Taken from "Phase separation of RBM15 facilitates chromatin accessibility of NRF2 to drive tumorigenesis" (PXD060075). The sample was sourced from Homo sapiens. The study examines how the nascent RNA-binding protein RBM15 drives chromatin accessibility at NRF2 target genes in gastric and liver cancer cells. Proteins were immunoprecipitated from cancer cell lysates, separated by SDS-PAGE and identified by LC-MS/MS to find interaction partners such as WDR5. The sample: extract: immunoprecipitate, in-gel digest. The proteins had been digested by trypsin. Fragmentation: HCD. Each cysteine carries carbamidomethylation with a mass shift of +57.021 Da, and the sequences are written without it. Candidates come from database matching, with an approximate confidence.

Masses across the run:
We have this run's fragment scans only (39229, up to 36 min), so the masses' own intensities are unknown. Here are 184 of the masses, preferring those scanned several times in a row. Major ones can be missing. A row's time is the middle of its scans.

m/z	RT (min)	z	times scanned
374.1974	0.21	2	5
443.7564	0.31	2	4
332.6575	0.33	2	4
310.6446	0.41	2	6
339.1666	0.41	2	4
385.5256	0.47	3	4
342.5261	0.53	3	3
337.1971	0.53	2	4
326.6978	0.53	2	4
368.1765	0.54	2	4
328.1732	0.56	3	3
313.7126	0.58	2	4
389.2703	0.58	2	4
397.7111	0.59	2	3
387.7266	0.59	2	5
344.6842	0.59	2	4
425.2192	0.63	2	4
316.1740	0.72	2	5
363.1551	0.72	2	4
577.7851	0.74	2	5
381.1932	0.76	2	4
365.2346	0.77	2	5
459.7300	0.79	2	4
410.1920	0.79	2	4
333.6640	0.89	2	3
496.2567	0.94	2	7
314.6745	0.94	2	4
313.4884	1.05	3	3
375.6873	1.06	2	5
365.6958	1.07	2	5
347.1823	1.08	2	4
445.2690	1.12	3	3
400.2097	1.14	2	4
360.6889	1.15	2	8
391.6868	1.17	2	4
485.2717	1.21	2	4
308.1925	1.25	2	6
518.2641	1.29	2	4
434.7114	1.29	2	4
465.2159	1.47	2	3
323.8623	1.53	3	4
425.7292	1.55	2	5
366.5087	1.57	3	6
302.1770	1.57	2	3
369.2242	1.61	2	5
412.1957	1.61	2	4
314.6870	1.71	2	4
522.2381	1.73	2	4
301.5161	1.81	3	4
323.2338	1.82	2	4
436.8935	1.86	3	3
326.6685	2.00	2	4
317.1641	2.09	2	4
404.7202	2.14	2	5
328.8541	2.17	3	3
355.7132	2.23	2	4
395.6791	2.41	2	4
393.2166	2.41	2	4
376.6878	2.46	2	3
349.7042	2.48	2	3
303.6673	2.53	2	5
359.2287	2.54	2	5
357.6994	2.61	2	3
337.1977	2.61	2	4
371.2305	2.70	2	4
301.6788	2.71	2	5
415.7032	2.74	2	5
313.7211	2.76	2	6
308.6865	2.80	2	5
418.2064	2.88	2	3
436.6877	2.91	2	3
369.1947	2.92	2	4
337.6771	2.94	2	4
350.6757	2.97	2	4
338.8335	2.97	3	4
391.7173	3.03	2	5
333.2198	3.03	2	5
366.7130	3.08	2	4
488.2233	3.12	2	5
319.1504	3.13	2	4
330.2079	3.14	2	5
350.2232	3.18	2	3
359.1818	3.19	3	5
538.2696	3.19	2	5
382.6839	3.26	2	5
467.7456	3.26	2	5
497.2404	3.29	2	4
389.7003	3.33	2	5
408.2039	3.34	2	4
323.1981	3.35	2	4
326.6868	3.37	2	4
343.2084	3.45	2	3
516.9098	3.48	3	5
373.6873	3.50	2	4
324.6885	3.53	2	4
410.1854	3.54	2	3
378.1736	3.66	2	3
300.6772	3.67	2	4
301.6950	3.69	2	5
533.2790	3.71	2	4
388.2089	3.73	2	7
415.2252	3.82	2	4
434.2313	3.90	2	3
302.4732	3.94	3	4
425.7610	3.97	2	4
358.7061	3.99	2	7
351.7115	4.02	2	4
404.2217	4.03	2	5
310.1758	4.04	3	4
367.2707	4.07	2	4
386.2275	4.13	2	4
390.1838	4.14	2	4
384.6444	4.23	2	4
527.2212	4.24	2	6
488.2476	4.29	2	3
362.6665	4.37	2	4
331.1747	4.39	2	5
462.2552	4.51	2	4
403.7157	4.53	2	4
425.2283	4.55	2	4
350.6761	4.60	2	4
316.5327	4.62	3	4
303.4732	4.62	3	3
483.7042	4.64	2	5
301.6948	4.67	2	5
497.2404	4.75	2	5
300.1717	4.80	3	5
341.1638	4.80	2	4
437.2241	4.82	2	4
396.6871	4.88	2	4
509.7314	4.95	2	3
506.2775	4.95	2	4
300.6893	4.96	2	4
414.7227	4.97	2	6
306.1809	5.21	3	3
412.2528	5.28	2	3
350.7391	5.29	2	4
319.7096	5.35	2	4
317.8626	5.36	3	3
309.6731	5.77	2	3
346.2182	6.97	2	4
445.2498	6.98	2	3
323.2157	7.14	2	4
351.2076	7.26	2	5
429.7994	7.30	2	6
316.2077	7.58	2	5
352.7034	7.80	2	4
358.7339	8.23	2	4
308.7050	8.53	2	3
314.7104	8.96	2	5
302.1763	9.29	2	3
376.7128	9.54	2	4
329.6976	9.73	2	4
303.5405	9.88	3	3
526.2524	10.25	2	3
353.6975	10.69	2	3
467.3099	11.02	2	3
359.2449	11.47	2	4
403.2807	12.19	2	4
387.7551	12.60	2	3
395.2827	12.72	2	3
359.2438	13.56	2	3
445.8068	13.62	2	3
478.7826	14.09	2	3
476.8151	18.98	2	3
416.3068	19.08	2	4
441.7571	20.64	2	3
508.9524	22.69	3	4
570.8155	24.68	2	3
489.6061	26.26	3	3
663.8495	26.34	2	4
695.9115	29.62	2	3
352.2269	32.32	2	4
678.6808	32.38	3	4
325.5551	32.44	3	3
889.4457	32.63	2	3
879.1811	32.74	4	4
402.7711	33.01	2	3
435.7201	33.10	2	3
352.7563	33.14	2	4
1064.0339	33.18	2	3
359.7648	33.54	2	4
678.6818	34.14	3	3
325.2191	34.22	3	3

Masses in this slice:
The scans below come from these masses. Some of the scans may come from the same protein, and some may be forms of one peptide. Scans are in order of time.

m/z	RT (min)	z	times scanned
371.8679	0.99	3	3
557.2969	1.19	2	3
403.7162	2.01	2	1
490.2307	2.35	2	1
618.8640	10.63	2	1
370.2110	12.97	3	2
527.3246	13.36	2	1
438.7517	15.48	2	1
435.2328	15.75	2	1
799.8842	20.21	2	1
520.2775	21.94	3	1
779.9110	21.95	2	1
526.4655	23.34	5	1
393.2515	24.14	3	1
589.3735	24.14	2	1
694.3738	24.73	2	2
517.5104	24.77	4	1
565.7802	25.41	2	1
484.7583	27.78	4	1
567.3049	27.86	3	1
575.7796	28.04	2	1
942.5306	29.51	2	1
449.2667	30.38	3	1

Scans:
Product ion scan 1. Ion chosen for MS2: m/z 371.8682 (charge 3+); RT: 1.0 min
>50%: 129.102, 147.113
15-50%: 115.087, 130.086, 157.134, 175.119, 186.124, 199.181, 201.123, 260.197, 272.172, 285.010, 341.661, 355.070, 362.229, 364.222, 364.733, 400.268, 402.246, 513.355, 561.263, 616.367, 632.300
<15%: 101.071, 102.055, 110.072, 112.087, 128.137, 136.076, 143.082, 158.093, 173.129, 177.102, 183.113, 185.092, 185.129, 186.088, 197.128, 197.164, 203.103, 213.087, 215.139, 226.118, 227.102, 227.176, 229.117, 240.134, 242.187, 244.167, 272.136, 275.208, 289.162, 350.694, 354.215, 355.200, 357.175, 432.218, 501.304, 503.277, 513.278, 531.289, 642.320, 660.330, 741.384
Matches: {"AANVQEPEKK": "90%"}
Source protein: Ribosomal RNA processing protein 1 homolog A (RRP1, P56182)
Assignments:
- y1, 147.113
- y2, 275.208
- y4, 501.304
- b2, 143.082
- y1-H2O, 129.102
- y1-NH3, 130.086
- y6-NH3, 741.384
- a2, 115.087
- immonium Q, 101.071
- immonium E, 102.055

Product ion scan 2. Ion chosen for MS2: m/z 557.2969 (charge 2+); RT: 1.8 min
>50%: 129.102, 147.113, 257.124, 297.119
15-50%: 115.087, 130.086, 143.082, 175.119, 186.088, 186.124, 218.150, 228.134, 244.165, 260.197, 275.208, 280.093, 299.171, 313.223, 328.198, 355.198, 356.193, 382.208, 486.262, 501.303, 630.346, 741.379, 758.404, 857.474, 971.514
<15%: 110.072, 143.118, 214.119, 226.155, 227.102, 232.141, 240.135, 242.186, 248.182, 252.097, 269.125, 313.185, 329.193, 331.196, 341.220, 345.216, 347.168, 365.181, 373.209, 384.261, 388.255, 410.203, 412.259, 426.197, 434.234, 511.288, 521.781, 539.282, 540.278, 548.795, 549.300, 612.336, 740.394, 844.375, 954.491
The same neutral mass as scan 1, at another charge. Shared peaks include that scan's b2, y1, y2 and y4.
Matches: {"AANVQEPEKK": "99%"}
Source protein: Ribosomal RNA processing protein 1 homolog A (RRP1, P56182)
Assignments:
- y1, 147.113
- y2, 275.208
- y4, 501.303
- y5, 630.346
- y6, 758.404
- y7, 857.474
- y8, 971.514
- y8^2+, 486.262
- y9^2+, 521.781
- b2, 143.082
- b3, 257.124
- b4, 356.193
- y1-H2O, 129.102
- y1-NH3, 130.086
- y5-H2O, 612.336
- y6-H2O, 740.394
- y6-NH3, 741.379
- y8-NH3, 954.491
- a2, 115.087
- a4, 328.198
- PEK internal, 355.198

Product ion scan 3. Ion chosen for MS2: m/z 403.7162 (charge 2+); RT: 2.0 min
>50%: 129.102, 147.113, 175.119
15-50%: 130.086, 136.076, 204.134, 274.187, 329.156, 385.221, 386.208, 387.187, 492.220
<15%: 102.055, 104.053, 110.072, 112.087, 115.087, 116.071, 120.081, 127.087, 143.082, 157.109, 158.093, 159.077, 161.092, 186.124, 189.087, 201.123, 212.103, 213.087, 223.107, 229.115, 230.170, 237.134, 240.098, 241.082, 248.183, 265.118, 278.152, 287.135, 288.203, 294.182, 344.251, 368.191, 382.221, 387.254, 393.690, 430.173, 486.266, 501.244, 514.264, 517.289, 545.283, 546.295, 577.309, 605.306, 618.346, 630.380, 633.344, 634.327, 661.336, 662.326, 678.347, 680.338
Matches: {"TSLETQK": "55%"}
Assignments:
- y1, 147.113
- y5, 618.346
- b2, 189.087
- y1-H2O, 129.102
- y1-NH3, 130.086
- a2, 161.092
- immonium E, 102.055

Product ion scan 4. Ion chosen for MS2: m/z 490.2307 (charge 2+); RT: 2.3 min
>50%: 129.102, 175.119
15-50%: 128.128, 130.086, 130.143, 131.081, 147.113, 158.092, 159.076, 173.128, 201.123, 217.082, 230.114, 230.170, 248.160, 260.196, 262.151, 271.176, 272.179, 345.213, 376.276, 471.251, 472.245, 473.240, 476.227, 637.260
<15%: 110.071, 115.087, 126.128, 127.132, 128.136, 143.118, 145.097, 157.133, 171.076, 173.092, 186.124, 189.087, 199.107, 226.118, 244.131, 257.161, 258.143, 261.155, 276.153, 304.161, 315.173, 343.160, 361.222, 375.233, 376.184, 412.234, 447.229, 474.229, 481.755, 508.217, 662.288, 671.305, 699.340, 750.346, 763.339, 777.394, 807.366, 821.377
Matches: {"ATAATGMNDK": "90%"}
Source protein: Kinesin-like protein KIF14 (KIF14, Q15058)
Assignments:
- y1, 147.113
- y3, 376.184
- y8, 807.366
- b2, 173.092
- b3, 244.131
- b6, 473.240
- y1-H2O, 129.102
- y1-NH3, 130.086
- b3-H2O, 226.118
- a2, 145.097

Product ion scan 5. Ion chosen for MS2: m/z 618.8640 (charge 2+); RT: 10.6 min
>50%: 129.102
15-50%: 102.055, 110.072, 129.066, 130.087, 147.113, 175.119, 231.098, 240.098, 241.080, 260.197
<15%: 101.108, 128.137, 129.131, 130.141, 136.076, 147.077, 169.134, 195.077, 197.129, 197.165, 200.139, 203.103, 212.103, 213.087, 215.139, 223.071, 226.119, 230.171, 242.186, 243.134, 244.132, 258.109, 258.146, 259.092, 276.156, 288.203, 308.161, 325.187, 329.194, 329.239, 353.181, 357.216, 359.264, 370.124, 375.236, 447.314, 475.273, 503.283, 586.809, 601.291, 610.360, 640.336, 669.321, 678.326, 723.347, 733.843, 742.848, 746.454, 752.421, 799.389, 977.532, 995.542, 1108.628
Matches: {"KIDKYTEVLK": "99%"}
Source protein: Large ribosomal subunit protein uL13 (RPL13A, P40429)
Assignments:
- y1, 147.113
- y2, 260.197
- y3, 359.264
- y6, 752.421
- y8, 995.542
- y9, 1108.628
- b2, 242.186
- b3, 357.216
- b8, 977.532
- y1-H2O, 129.102
- y1-NH3, 130.087
- a1, 101.108
- immonium E, 102.055
- immonium Y, 136.076

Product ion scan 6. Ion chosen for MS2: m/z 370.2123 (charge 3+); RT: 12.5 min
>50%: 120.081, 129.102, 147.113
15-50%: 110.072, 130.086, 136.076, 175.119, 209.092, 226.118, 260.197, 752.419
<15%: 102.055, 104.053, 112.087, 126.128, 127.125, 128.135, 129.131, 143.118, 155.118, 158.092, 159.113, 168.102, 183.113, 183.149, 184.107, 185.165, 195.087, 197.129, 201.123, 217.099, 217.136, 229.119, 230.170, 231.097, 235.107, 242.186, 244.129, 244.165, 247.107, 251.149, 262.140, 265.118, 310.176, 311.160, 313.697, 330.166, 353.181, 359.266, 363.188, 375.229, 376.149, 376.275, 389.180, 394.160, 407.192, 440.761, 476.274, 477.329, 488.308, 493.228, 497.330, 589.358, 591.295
Relative to scan 5, the neutral mass is about 128.10 Da lighter. The peaks in common include that scan's y1, y2, y3 and y6. Shifted by that mass: scan 5's b3 to 229.119 (b2 here).
Matches: {"IDKYTEVLK": "99%"}
Source protein: Large ribosomal subunit protein uL13 (RPL13A, P40429)
Assignments:
- y1, 147.113
- y2, 260.197
- y3, 359.266
- y4, 488.308
- y5, 589.358
- y6, 752.419
- y7^2+, 440.761
- b2, 229.119
- y1-H2O, 129.102
- y1-NH3, 130.086
- y2-H2O, 242.186
- a2, 201.123
- TEV internal, 330.166
- YTE-H2O internal, 376.149
- YTE internal, 394.160
- DKY internal, 407.192
- YTEV internal, 493.228
- immonium E, 102.055
- immonium Y, 136.076

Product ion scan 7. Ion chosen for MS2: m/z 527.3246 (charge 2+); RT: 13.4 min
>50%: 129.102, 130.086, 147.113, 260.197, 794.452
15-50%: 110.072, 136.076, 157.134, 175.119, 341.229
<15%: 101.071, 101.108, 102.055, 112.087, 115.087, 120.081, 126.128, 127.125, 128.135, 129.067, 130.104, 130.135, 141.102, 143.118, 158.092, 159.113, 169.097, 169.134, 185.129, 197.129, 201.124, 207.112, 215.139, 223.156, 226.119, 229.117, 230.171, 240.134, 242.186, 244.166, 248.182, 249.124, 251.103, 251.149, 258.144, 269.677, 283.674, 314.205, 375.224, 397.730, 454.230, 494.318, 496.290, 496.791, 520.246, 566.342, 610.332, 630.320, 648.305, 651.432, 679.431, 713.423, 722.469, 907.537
Matches: {"AIRPQIDLK": "99%"}
Source protein: DNA-dependent protein kinase catalytic subunit (PRKDC, P78527)
Assignments:
- y1, 147.113
- y2, 260.197
- y3, 375.224
- y6, 713.423
- b2, 185.129
- b3, 341.229
- b5, 566.342
- b5^2+, 283.674
- b6, 679.431
- b7, 794.452
- b7^2+, 397.730
- b8, 907.537
- y1-H2O, 129.102
- y1-NH3, 130.086
- y2-H2O, 242.186
- a2, 157.134
- a6, 651.432
- ID-CO internal, 201.124
- PQ internal, 226.119
- ID internal, 229.117
- PQID internal, 454.230
- immonium Q, 101.071
- immonium K, 101.108
- immonium R-NH3, 112.087

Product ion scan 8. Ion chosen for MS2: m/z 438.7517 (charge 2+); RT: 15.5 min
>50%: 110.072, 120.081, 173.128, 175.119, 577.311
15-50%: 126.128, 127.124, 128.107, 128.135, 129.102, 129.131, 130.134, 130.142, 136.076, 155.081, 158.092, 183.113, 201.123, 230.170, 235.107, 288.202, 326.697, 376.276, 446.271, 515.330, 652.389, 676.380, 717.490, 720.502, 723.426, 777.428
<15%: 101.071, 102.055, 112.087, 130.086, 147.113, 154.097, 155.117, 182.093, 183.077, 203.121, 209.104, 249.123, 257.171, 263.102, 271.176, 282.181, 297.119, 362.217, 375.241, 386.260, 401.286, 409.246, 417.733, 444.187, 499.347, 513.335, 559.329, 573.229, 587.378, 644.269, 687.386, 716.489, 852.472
Matches: {"VTVMASLR": "99%"}
Source protein: DNA-dependent protein kinase catalytic subunit (PRKDC, P78527)
Assignments:
- y1, 175.119
- y2, 288.202
- y4, 446.271
- y5, 577.311
- y6, 676.380
- y7, 777.428
- b2, 201.123
- y1-NH3, 158.092
- y2-NH3, 271.176
- b2-H2O, 183.113
- b3-H2O, 282.181
- a2, 173.128
- immonium R-NH3, 112.087
Likely co-fragmented peptide: QADFEAHNILR/3 at m/z 438.56, with y3 401.286, y4 515.330, y5 652.389, y6 723.426, y7 852.472

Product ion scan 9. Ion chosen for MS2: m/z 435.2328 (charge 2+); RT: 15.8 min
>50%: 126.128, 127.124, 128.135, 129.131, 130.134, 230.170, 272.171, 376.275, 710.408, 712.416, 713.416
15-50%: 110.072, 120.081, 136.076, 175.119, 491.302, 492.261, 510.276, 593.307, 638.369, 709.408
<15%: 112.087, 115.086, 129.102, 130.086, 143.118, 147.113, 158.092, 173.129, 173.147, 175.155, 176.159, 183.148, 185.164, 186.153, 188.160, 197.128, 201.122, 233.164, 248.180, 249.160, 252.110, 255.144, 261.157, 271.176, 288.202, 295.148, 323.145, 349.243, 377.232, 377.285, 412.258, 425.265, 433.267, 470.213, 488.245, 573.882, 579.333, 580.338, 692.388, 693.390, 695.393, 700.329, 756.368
Matches: {"IYSMSLR": "90%"}
Source protein: PH-interacting protein (PHIP, Q8WWQ0)
Assignments:
- y1, 175.119
- y2, 288.202
- y5, 593.307
- y6, 756.368
- y1-NH3, 158.092
- y2-NH3, 271.176
- a2, 249.160
- immonium R-NH3, 112.087
- immonium Y, 136.076

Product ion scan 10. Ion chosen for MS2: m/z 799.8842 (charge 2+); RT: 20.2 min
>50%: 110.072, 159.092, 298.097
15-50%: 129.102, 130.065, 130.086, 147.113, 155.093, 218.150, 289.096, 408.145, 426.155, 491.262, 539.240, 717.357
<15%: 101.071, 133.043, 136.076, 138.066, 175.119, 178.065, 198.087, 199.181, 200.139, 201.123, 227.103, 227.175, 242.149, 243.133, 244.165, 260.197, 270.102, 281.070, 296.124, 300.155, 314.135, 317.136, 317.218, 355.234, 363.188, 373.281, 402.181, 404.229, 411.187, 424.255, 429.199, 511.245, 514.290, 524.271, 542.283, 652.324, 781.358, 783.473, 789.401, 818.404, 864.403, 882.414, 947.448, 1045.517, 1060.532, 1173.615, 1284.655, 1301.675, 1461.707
Matches: {"HCQLLETPESWAK": "99%"}
Source protein: Nuclear pore complex protein Nup98-Nup96 (NUP98, P52948)
Assignments:
- y1, 147.113
- y2, 218.150
- y3, 404.229
- y4, 491.262
- y6, 717.357
- y7, 818.404
- y8, 947.448
- y9, 1060.532
- y10, 1173.615
- y11, 1301.675
- y12, 1461.707
- b2, 298.097
- b3, 426.155
- b4, 539.240
- b5, 652.324
- b7, 882.414
- y1-H2O, 129.102
- y1-NH3, 130.086
- y2-H2O, 200.139
- y2-NH3, 201.123
- y11-NH3, 1284.655
- b3-H2O, 408.145
- b7-H2O, 864.403
- a2, 270.102
- a4, 511.245
- LL-CO internal, 199.181
- PE internal, 227.103
- LL internal, 227.175
- QL internal, 242.149
- LE internal, 243.133
- CQ internal, 289.096
- PES-H2O internal, 296.124
- PES internal, 314.135
- QLL internal, 355.234
- CQL internal, 402.181
- immonium Q, 101.071
- immonium H, 110.072
- immonium C(cam), 133.043
- immonium W, 159.092

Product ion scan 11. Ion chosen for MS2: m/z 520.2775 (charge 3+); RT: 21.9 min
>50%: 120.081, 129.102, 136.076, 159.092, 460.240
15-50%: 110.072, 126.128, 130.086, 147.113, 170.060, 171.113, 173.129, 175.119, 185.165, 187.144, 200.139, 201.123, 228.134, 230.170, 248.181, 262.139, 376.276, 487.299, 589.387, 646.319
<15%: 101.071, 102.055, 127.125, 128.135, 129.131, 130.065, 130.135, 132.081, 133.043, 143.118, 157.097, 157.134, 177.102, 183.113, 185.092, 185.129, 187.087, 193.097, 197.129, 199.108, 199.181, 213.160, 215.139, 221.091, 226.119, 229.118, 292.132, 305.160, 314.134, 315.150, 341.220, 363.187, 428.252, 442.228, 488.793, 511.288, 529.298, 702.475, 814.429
Matches: {"KAEVTLDGVWPTDK": "99%"}
Source protein: Nuclear pore complex protein Nup98-Nup96 (NUP98, P52948)
Assignments:
- y1, 147.113
- y2, 262.139
- y3, 363.187
- y4, 460.240
- y5, 646.319
- b2, 200.139
- b4, 428.252
- b5, 529.298
- b8, 814.429
- y1-H2O, 129.102
- y1-NH3, 130.086
- y4-H2O, 442.228
- y5-NH3^2+, 315.150
- b2-NH3, 183.113
- b5-H2O, 511.288
- PTD internal, 314.134
- immonium E, 102.055
- immonium W, 159.092

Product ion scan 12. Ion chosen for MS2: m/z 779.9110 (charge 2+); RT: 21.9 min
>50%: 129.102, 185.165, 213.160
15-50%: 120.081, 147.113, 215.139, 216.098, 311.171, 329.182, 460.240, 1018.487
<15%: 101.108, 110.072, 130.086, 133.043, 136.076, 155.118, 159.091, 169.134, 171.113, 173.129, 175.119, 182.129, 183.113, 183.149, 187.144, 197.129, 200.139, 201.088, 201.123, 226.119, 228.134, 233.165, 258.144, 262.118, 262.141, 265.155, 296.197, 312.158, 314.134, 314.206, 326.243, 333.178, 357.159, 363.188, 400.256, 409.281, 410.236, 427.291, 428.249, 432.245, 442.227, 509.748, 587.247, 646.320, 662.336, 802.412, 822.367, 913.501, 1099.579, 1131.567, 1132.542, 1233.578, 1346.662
The same neutral mass as scan 11, in a different charge state and at about the same time. Shared peaks include that scan's b2, b4, y1, y2, y3, y4 and y5.
Matches: {"KAEVTLDGVWPTDK": "95%"}
Source protein: Nuclear pore complex protein Nup98-Nup96 (NUP98, P52948)
Assignments:
- y1, 147.113
- y2, 262.141
- y3, 363.188
- y4, 460.240
- y5, 646.320
- y7, 802.412
- y10, 1131.567
- b2, 200.139
- b3, 329.182
- b4, 428.249
- b9, 913.501
- b10, 1099.579
- y1-H2O, 129.102
- y1-NH3, 130.086
- y4-H2O, 442.227
- b2-H2O, 182.129
- b2-NH3, 183.113
- b3-H2O, 311.171
- b3-NH3, 312.158
- b4-H2O, 410.236
- a1, 101.108
- a4, 400.256
- VTL-H2O internal, 296.197
- PTD internal, 314.134
- VTL internal, 314.206
- immonium W, 159.091

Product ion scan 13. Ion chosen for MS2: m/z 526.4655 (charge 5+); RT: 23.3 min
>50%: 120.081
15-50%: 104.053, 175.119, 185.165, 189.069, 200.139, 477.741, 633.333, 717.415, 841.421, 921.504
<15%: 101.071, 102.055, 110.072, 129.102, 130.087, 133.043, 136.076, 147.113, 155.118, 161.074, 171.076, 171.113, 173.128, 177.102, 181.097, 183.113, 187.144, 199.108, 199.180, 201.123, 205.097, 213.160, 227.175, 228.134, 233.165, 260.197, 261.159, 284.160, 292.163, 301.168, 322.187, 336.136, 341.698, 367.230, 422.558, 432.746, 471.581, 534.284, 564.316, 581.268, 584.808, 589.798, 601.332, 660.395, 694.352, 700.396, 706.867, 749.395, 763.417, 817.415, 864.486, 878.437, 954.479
Matches: {"NLYHNLCTSLFPTIHGNDEVKR": "90%"}
Source protein: DNA replication licensing factor MCM6 (MCM6, Q14566)
Assignments:
- y1, 175.119
- y7, 817.415
- y8, 954.479
- y8^2+, 477.741
- y9^2+, 534.284
- y10^2+, 584.808
- y11^2+, 633.333
- y11^3+, 422.558
- y12^2+, 706.867
- y12^3+, 471.581
- y13^2+, 763.417
- b2, 228.134
- a2, 200.139
- immonium E, 102.055
- immonium H, 110.072
- immonium F, 120.081
- immonium C(cam), 133.043
- immonium Y, 136.076

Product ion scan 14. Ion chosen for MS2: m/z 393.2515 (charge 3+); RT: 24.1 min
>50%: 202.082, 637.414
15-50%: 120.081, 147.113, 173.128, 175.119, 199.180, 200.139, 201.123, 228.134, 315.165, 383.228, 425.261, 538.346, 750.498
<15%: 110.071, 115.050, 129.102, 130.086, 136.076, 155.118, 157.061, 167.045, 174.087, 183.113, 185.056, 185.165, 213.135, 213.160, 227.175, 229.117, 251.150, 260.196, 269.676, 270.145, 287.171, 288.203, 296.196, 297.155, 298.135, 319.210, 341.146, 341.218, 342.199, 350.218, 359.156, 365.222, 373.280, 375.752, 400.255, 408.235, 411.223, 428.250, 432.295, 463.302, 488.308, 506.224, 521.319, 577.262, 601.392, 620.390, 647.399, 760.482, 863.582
Matches: {"ISNLIVLHLR": "99%"}
Source protein: DNA replication licensing factor MCM6 (MCM6, Q14566)
Assignments:
- y1, 175.119
- y2, 288.203
- y3, 425.261
- y3^2+, 213.135
- y4, 538.346
- y4^2+, 269.676
- y5, 637.414
- y5^2+, 319.210
- y6, 750.498
- y6^2+, 375.752
- y7, 863.582
- y7^2+, 432.295
- b2, 201.123
- b3, 315.165
- b4, 428.250
- y3-NH3, 408.235
- y4-NH3, 521.319
- y5-NH3, 620.390
- b2-H2O, 183.113
- b3-H2O, 297.155
- b4-NH3, 411.223
- a2, 173.128
- a3, 287.171
- a4, 400.255
- SN-CO internal, 174.087
- IV-CO internal, 185.165
- LI-CO internal, 199.180
- NL-CO internal, 200.139
- SN internal, 202.082
- IV internal, 213.160
- LI internal, 227.175
- NL internal, 228.134
- LH internal, 251.150
- NLI internal, 341.218
- VLH internal, 350.218
- IVLH internal, 463.302
- immonium H, 110.071
Likely co-fragmented peptide: DKDFAIDIIK/3 at m/z 393.22, with y1 147.113, y2 260.196, b3 359.156, y3 373.280, y4 488.308, b4 506.224, b5 577.262, y5 601.392

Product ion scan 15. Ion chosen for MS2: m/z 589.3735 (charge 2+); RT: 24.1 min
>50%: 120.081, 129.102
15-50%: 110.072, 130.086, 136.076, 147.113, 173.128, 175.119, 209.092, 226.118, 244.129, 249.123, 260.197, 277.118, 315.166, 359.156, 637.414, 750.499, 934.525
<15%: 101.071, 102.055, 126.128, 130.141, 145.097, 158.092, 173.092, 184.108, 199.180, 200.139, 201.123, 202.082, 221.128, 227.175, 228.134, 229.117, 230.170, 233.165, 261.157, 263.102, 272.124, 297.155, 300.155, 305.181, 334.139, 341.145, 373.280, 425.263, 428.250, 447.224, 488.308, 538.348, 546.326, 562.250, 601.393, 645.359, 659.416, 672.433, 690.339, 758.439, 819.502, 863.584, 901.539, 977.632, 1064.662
Same neutral mass as scan 14, at another charge and at about the same time. Shared peaks include scan 14's b3, b4, y1, y3, y4, y5, y6 and y7.
Matches: {"ISNLIVLHLR": "99%"}
Source protein: DNA replication licensing factor MCM6 (MCM6, Q14566)
Assignments:
- y1, 175.119
- y3, 425.263
- y4, 538.348
- y5, 637.414
- y6, 750.499
- y7, 863.584
- y8, 977.632
- y9, 1064.662
- b2, 201.123
- b3, 315.166
- b4, 428.250
- y1-NH3, 158.092
- b3-H2O, 297.155
- a2, 173.128
- immonium H, 110.072

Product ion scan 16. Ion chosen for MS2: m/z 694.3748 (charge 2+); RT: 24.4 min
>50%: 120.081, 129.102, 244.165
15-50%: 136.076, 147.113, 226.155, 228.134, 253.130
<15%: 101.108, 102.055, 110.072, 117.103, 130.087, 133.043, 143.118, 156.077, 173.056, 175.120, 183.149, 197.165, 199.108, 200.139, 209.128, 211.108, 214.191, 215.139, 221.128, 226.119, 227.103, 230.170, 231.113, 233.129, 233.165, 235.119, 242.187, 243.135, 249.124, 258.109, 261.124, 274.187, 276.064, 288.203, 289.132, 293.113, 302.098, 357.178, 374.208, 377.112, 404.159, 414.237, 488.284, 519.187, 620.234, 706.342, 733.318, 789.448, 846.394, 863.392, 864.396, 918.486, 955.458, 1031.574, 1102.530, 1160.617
Matches: {"VQELETSLAELR": "90%"}
Source protein: Golgin subfamily A member 2 (GOLGA2, Q08379)
Assignments:
- y1, 175.120
- y2, 288.203
- y4, 488.284
- y7, 789.448
- y8, 918.486
- y9, 1031.574
- y10, 1160.617
- b2, 228.134
- b3, 357.178
- b2-NH3, 211.108
- a2, 200.139
- immonium E, 102.055

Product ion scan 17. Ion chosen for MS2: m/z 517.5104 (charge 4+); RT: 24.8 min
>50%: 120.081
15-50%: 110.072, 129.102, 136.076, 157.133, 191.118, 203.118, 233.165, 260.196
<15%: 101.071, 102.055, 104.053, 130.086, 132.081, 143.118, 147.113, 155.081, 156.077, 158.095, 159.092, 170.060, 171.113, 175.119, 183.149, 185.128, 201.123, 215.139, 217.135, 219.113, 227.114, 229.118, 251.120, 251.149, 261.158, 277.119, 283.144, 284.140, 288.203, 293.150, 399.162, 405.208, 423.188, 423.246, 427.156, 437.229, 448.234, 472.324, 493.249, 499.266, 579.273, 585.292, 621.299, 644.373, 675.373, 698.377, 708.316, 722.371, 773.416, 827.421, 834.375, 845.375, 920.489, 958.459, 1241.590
Matches: {"WLHIYDNQGIELHCIR": "99%"}
Source protein: WD repeat-containing protein 46 (WDR46, O15213)
Assignments:
- y1, 175.119
- y2, 288.203
- y3, 448.234
- y4, 585.292
- y4^2+, 293.150
- y5, 698.377
- y6, 827.421
- y8^2+, 499.266
- b3, 437.229
- y1-NH3, 158.095
- y6-H2O^2+, 405.208
- immonium Q, 101.071
- immonium E, 102.055
- immonium H, 110.072
- immonium Y, 136.076
- immonium W, 159.092

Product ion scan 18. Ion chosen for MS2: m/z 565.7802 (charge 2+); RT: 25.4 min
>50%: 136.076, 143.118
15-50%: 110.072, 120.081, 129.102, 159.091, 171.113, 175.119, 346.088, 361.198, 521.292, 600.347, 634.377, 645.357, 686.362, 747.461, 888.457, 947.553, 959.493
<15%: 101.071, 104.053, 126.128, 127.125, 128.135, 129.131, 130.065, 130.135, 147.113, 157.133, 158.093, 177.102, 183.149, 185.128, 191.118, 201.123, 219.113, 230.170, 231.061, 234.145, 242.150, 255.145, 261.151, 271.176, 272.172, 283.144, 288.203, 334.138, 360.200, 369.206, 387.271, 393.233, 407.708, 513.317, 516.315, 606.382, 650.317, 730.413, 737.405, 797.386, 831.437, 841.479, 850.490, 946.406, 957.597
Matches: {"GIYFADMVSK": "99%"}
Source protein: Poly [ADP-ribose] polymerase 1 (PARP1, P09874)
Assignments:
- y1, 147.113
- y2, 234.145
- y6, 650.317
- y7, 797.386
- b2, 171.113
- y1-H2O, 129.102
- a2, 143.118
- FAD internal, 334.138
- immonium M, 104.053
- immonium F, 120.081
- immonium Y, 136.076
Likely co-fragmented peptide: AVAGWEEVLR/2 at m/z 565.30, with y1 175.119, b3 242.150, y2 288.203, y3 387.271, y4 516.315, y5 645.357, y6 831.437, y7 888.457, y8 959.493

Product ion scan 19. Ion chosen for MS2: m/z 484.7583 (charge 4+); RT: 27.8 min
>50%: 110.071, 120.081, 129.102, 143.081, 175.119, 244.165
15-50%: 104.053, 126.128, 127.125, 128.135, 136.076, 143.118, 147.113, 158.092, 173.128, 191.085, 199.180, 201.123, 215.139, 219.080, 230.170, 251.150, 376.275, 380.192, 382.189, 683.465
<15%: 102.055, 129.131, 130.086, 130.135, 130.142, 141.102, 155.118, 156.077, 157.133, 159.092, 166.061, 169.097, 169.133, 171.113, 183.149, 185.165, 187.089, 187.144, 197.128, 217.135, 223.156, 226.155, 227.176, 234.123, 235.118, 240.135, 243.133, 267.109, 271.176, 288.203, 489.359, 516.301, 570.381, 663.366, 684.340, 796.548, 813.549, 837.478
Matches: {"LSMMIHPAAFTLEHIPK": "90%"}
Source protein: SUN domain-containing protein 1 (SUN1, O94901)
Assignments:
- y1, 147.113
- y2, 244.165
- y7, 837.478
- b2, 201.123
- y1-H2O, 129.102
- y1-NH3, 130.086
- y2-H2O, 226.155
- a2, 173.128
- PAA internal, 240.135
- LEH internal, 380.192
- MIH internal, 382.189
- immonium E, 102.055
- immonium M, 104.053
- immonium H, 110.071
- immonium F, 120.081

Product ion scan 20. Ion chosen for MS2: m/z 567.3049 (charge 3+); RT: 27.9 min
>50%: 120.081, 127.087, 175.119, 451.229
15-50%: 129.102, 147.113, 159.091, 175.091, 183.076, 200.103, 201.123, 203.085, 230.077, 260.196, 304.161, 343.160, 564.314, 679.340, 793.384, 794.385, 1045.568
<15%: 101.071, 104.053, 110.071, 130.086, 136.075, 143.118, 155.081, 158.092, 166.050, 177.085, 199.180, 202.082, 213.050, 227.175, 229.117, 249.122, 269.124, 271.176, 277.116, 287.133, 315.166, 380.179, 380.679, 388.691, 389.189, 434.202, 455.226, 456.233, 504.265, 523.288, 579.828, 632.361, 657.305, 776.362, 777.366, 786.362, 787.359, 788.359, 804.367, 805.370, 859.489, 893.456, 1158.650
Matches: {"AQNDLIWNIKDELK": "99%"}
Source protein: Poly [ADP-ribose] polymerase 1 (PARP1, P09874)
Assignments:
- y1, 147.113
- y2, 260.196
- y4, 504.265
- y5, 632.361
- y7, 859.489
- y8, 1045.568
- y8^2+, 523.288
- y9, 1158.650
- y9^2+, 579.828
- b2, 200.103
- y1-H2O, 129.102
- y1-NH3, 130.086
- b2-NH3, 183.076
- immonium Q, 101.071
- immonium W, 159.091

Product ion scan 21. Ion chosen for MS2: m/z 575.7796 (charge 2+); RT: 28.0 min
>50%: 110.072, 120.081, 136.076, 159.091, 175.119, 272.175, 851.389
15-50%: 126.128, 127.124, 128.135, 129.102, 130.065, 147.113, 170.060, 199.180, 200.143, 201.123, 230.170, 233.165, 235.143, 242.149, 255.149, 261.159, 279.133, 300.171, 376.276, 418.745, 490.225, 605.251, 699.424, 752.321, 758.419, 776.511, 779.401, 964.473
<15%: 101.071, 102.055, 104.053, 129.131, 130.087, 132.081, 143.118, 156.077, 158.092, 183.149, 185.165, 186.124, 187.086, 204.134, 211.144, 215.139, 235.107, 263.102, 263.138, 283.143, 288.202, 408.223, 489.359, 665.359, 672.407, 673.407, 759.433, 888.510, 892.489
Matches: {"WLVFDEADR": "99%"}
Source protein: ATP-dependent DNA helicase DDX31 (DDX31, Q9H8H2)
Assignments:
- y1, 175.119
- y4, 490.225
- y5, 605.251
- y6, 752.321
- y7, 851.389
- y8, 964.473
- b2, 300.171
- y1-NH3, 158.092
- a2, 272.175
- immonium E, 102.055
- immonium F, 120.081
- immonium W, 159.091

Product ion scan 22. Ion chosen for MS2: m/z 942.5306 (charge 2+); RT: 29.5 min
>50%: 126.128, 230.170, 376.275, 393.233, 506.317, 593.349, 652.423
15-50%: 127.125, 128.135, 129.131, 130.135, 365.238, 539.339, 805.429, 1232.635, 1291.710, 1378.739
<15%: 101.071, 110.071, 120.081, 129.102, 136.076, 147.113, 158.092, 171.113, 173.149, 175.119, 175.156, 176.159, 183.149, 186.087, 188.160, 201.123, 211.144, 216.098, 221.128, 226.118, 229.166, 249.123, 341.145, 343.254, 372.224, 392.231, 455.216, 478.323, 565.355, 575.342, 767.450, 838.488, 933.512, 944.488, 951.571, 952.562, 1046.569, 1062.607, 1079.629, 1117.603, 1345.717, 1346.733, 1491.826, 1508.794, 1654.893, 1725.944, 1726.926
Matches: no reliable match

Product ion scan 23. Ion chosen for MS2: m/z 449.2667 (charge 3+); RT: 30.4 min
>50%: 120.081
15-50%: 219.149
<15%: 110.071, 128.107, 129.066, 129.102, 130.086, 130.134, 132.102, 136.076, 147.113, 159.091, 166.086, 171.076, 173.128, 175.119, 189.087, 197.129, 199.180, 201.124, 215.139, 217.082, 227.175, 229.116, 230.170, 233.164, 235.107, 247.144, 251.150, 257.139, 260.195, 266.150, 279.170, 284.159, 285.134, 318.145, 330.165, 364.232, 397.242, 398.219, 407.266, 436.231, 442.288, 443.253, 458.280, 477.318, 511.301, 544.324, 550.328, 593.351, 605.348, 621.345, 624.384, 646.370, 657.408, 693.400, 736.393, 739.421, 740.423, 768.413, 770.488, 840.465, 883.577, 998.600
Matches: {"FVTDLLLHFIK": "99%"}
Source protein: PH-interacting protein (PHIP, Q8WWQ0)
Assignments:
- y1, 147.113
- y2, 260.195
- y3, 407.266
- y4, 544.324
- y5, 657.408
- y6, 770.488
- y7, 883.577
- y7^2+, 442.288
- y8, 998.600
- y9^2+, 550.328
- b2, 247.144
- y1-H2O, 129.102
- y1-NH3, 130.086
- a2, 219.149
- VT-CO internal, 173.128
- TD-CO internal, 189.087
- LL-CO internal, 199.180
- VT internal, 201.124
- TD internal, 217.082
- LL internal, 227.175
- DL internal, 229.116
- LH internal, 251.150
- HF-CO internal, 257.139
- HF internal, 285.134
- TDL internal, 330.165
- LLH internal, 364.232
- LHF internal, 398.219
- TDLL internal, 443.253
- LLLH internal, 477.318
- LLHF internal, 511.301
- immonium H, 110.071
- immonium F, 120.081

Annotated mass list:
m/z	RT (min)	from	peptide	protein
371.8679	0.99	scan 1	AANVQEPEKK	RRP1
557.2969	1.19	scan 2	AANVQEPEKK	RRP1
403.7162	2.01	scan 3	TSLETQK (uncertain)	-
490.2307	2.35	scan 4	ATAATGMNDK	KIF14
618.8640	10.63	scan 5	KIDKYTEVLK	RPL13A
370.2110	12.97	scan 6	IDKYTEVLK	RPL13A
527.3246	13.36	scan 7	AIRPQIDLK	PRKDC
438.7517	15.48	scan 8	VTVMASLR	PRKDC
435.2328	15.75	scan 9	IYSMSLR	PHIP
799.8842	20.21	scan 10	HCQLLETPESWAK	NUP98
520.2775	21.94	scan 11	KAEVTLDGVWPTDK	NUP98
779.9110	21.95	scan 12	KAEVTLDGVWPTDK	NUP98
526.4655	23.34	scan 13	NLYHNLCTSLFPTIHGNDEVKR	MCM6
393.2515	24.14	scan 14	ISNLIVLHLR	MCM6
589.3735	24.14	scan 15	ISNLIVLHLR	MCM6
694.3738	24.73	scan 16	VQELETSLAELR	GOLGA2
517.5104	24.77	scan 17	WLHIYDNQGIELHCIR	WDR46
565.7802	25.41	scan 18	GIYFADMVSK	PARP1
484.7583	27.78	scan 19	LSMMIHPAAFTLEHIPK	SUN1
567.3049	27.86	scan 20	AQNDLIWNIKDELK	PARP1
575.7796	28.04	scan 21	WLVFDEADR	DDX31
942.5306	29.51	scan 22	no label	-
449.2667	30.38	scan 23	FVTDLLLHFIK	PHIP

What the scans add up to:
- Scans 5 and 6: 2 peptides of Large ribosomal subunit protein uL13 (RPL13A, P40429). These scans cover residues 188-197 of its 203 residues.
- Scans 7 and 8: 2 peptides of DNA-dependent protein kinase catalytic subunit (PRKDC, P78527). These scans cover residues 255-263 and 3726-3733 of its 4128 residues.
- Scans 9 and 23: 2 peptides of PH-interacting protein (PHIP, Q8WWQ0). These scans cover residues 1251-1261 and 1403-1409 of its 1821 residues.
- Scans 10, 11 and 12: 2 peptides of Nuclear pore complex protein Nup98-Nup96 (NUP98, P52948). These scans cover residues 818-831 and 1589-1601 of its 1817 residues.
- Scans 13, 14 and 15: 2 peptides of DNA replication licensing factor MCM6 (MCM6, Q14566). These scans cover residues 345-366 and 723-732 of its 821 residues.
- Scans 18 and 20: 2 peptides of Poly [ADP-ribose] polymerase 1 (PARP1, P09874). These scans cover residues 240-253 and 894-903 of its 1014 residues.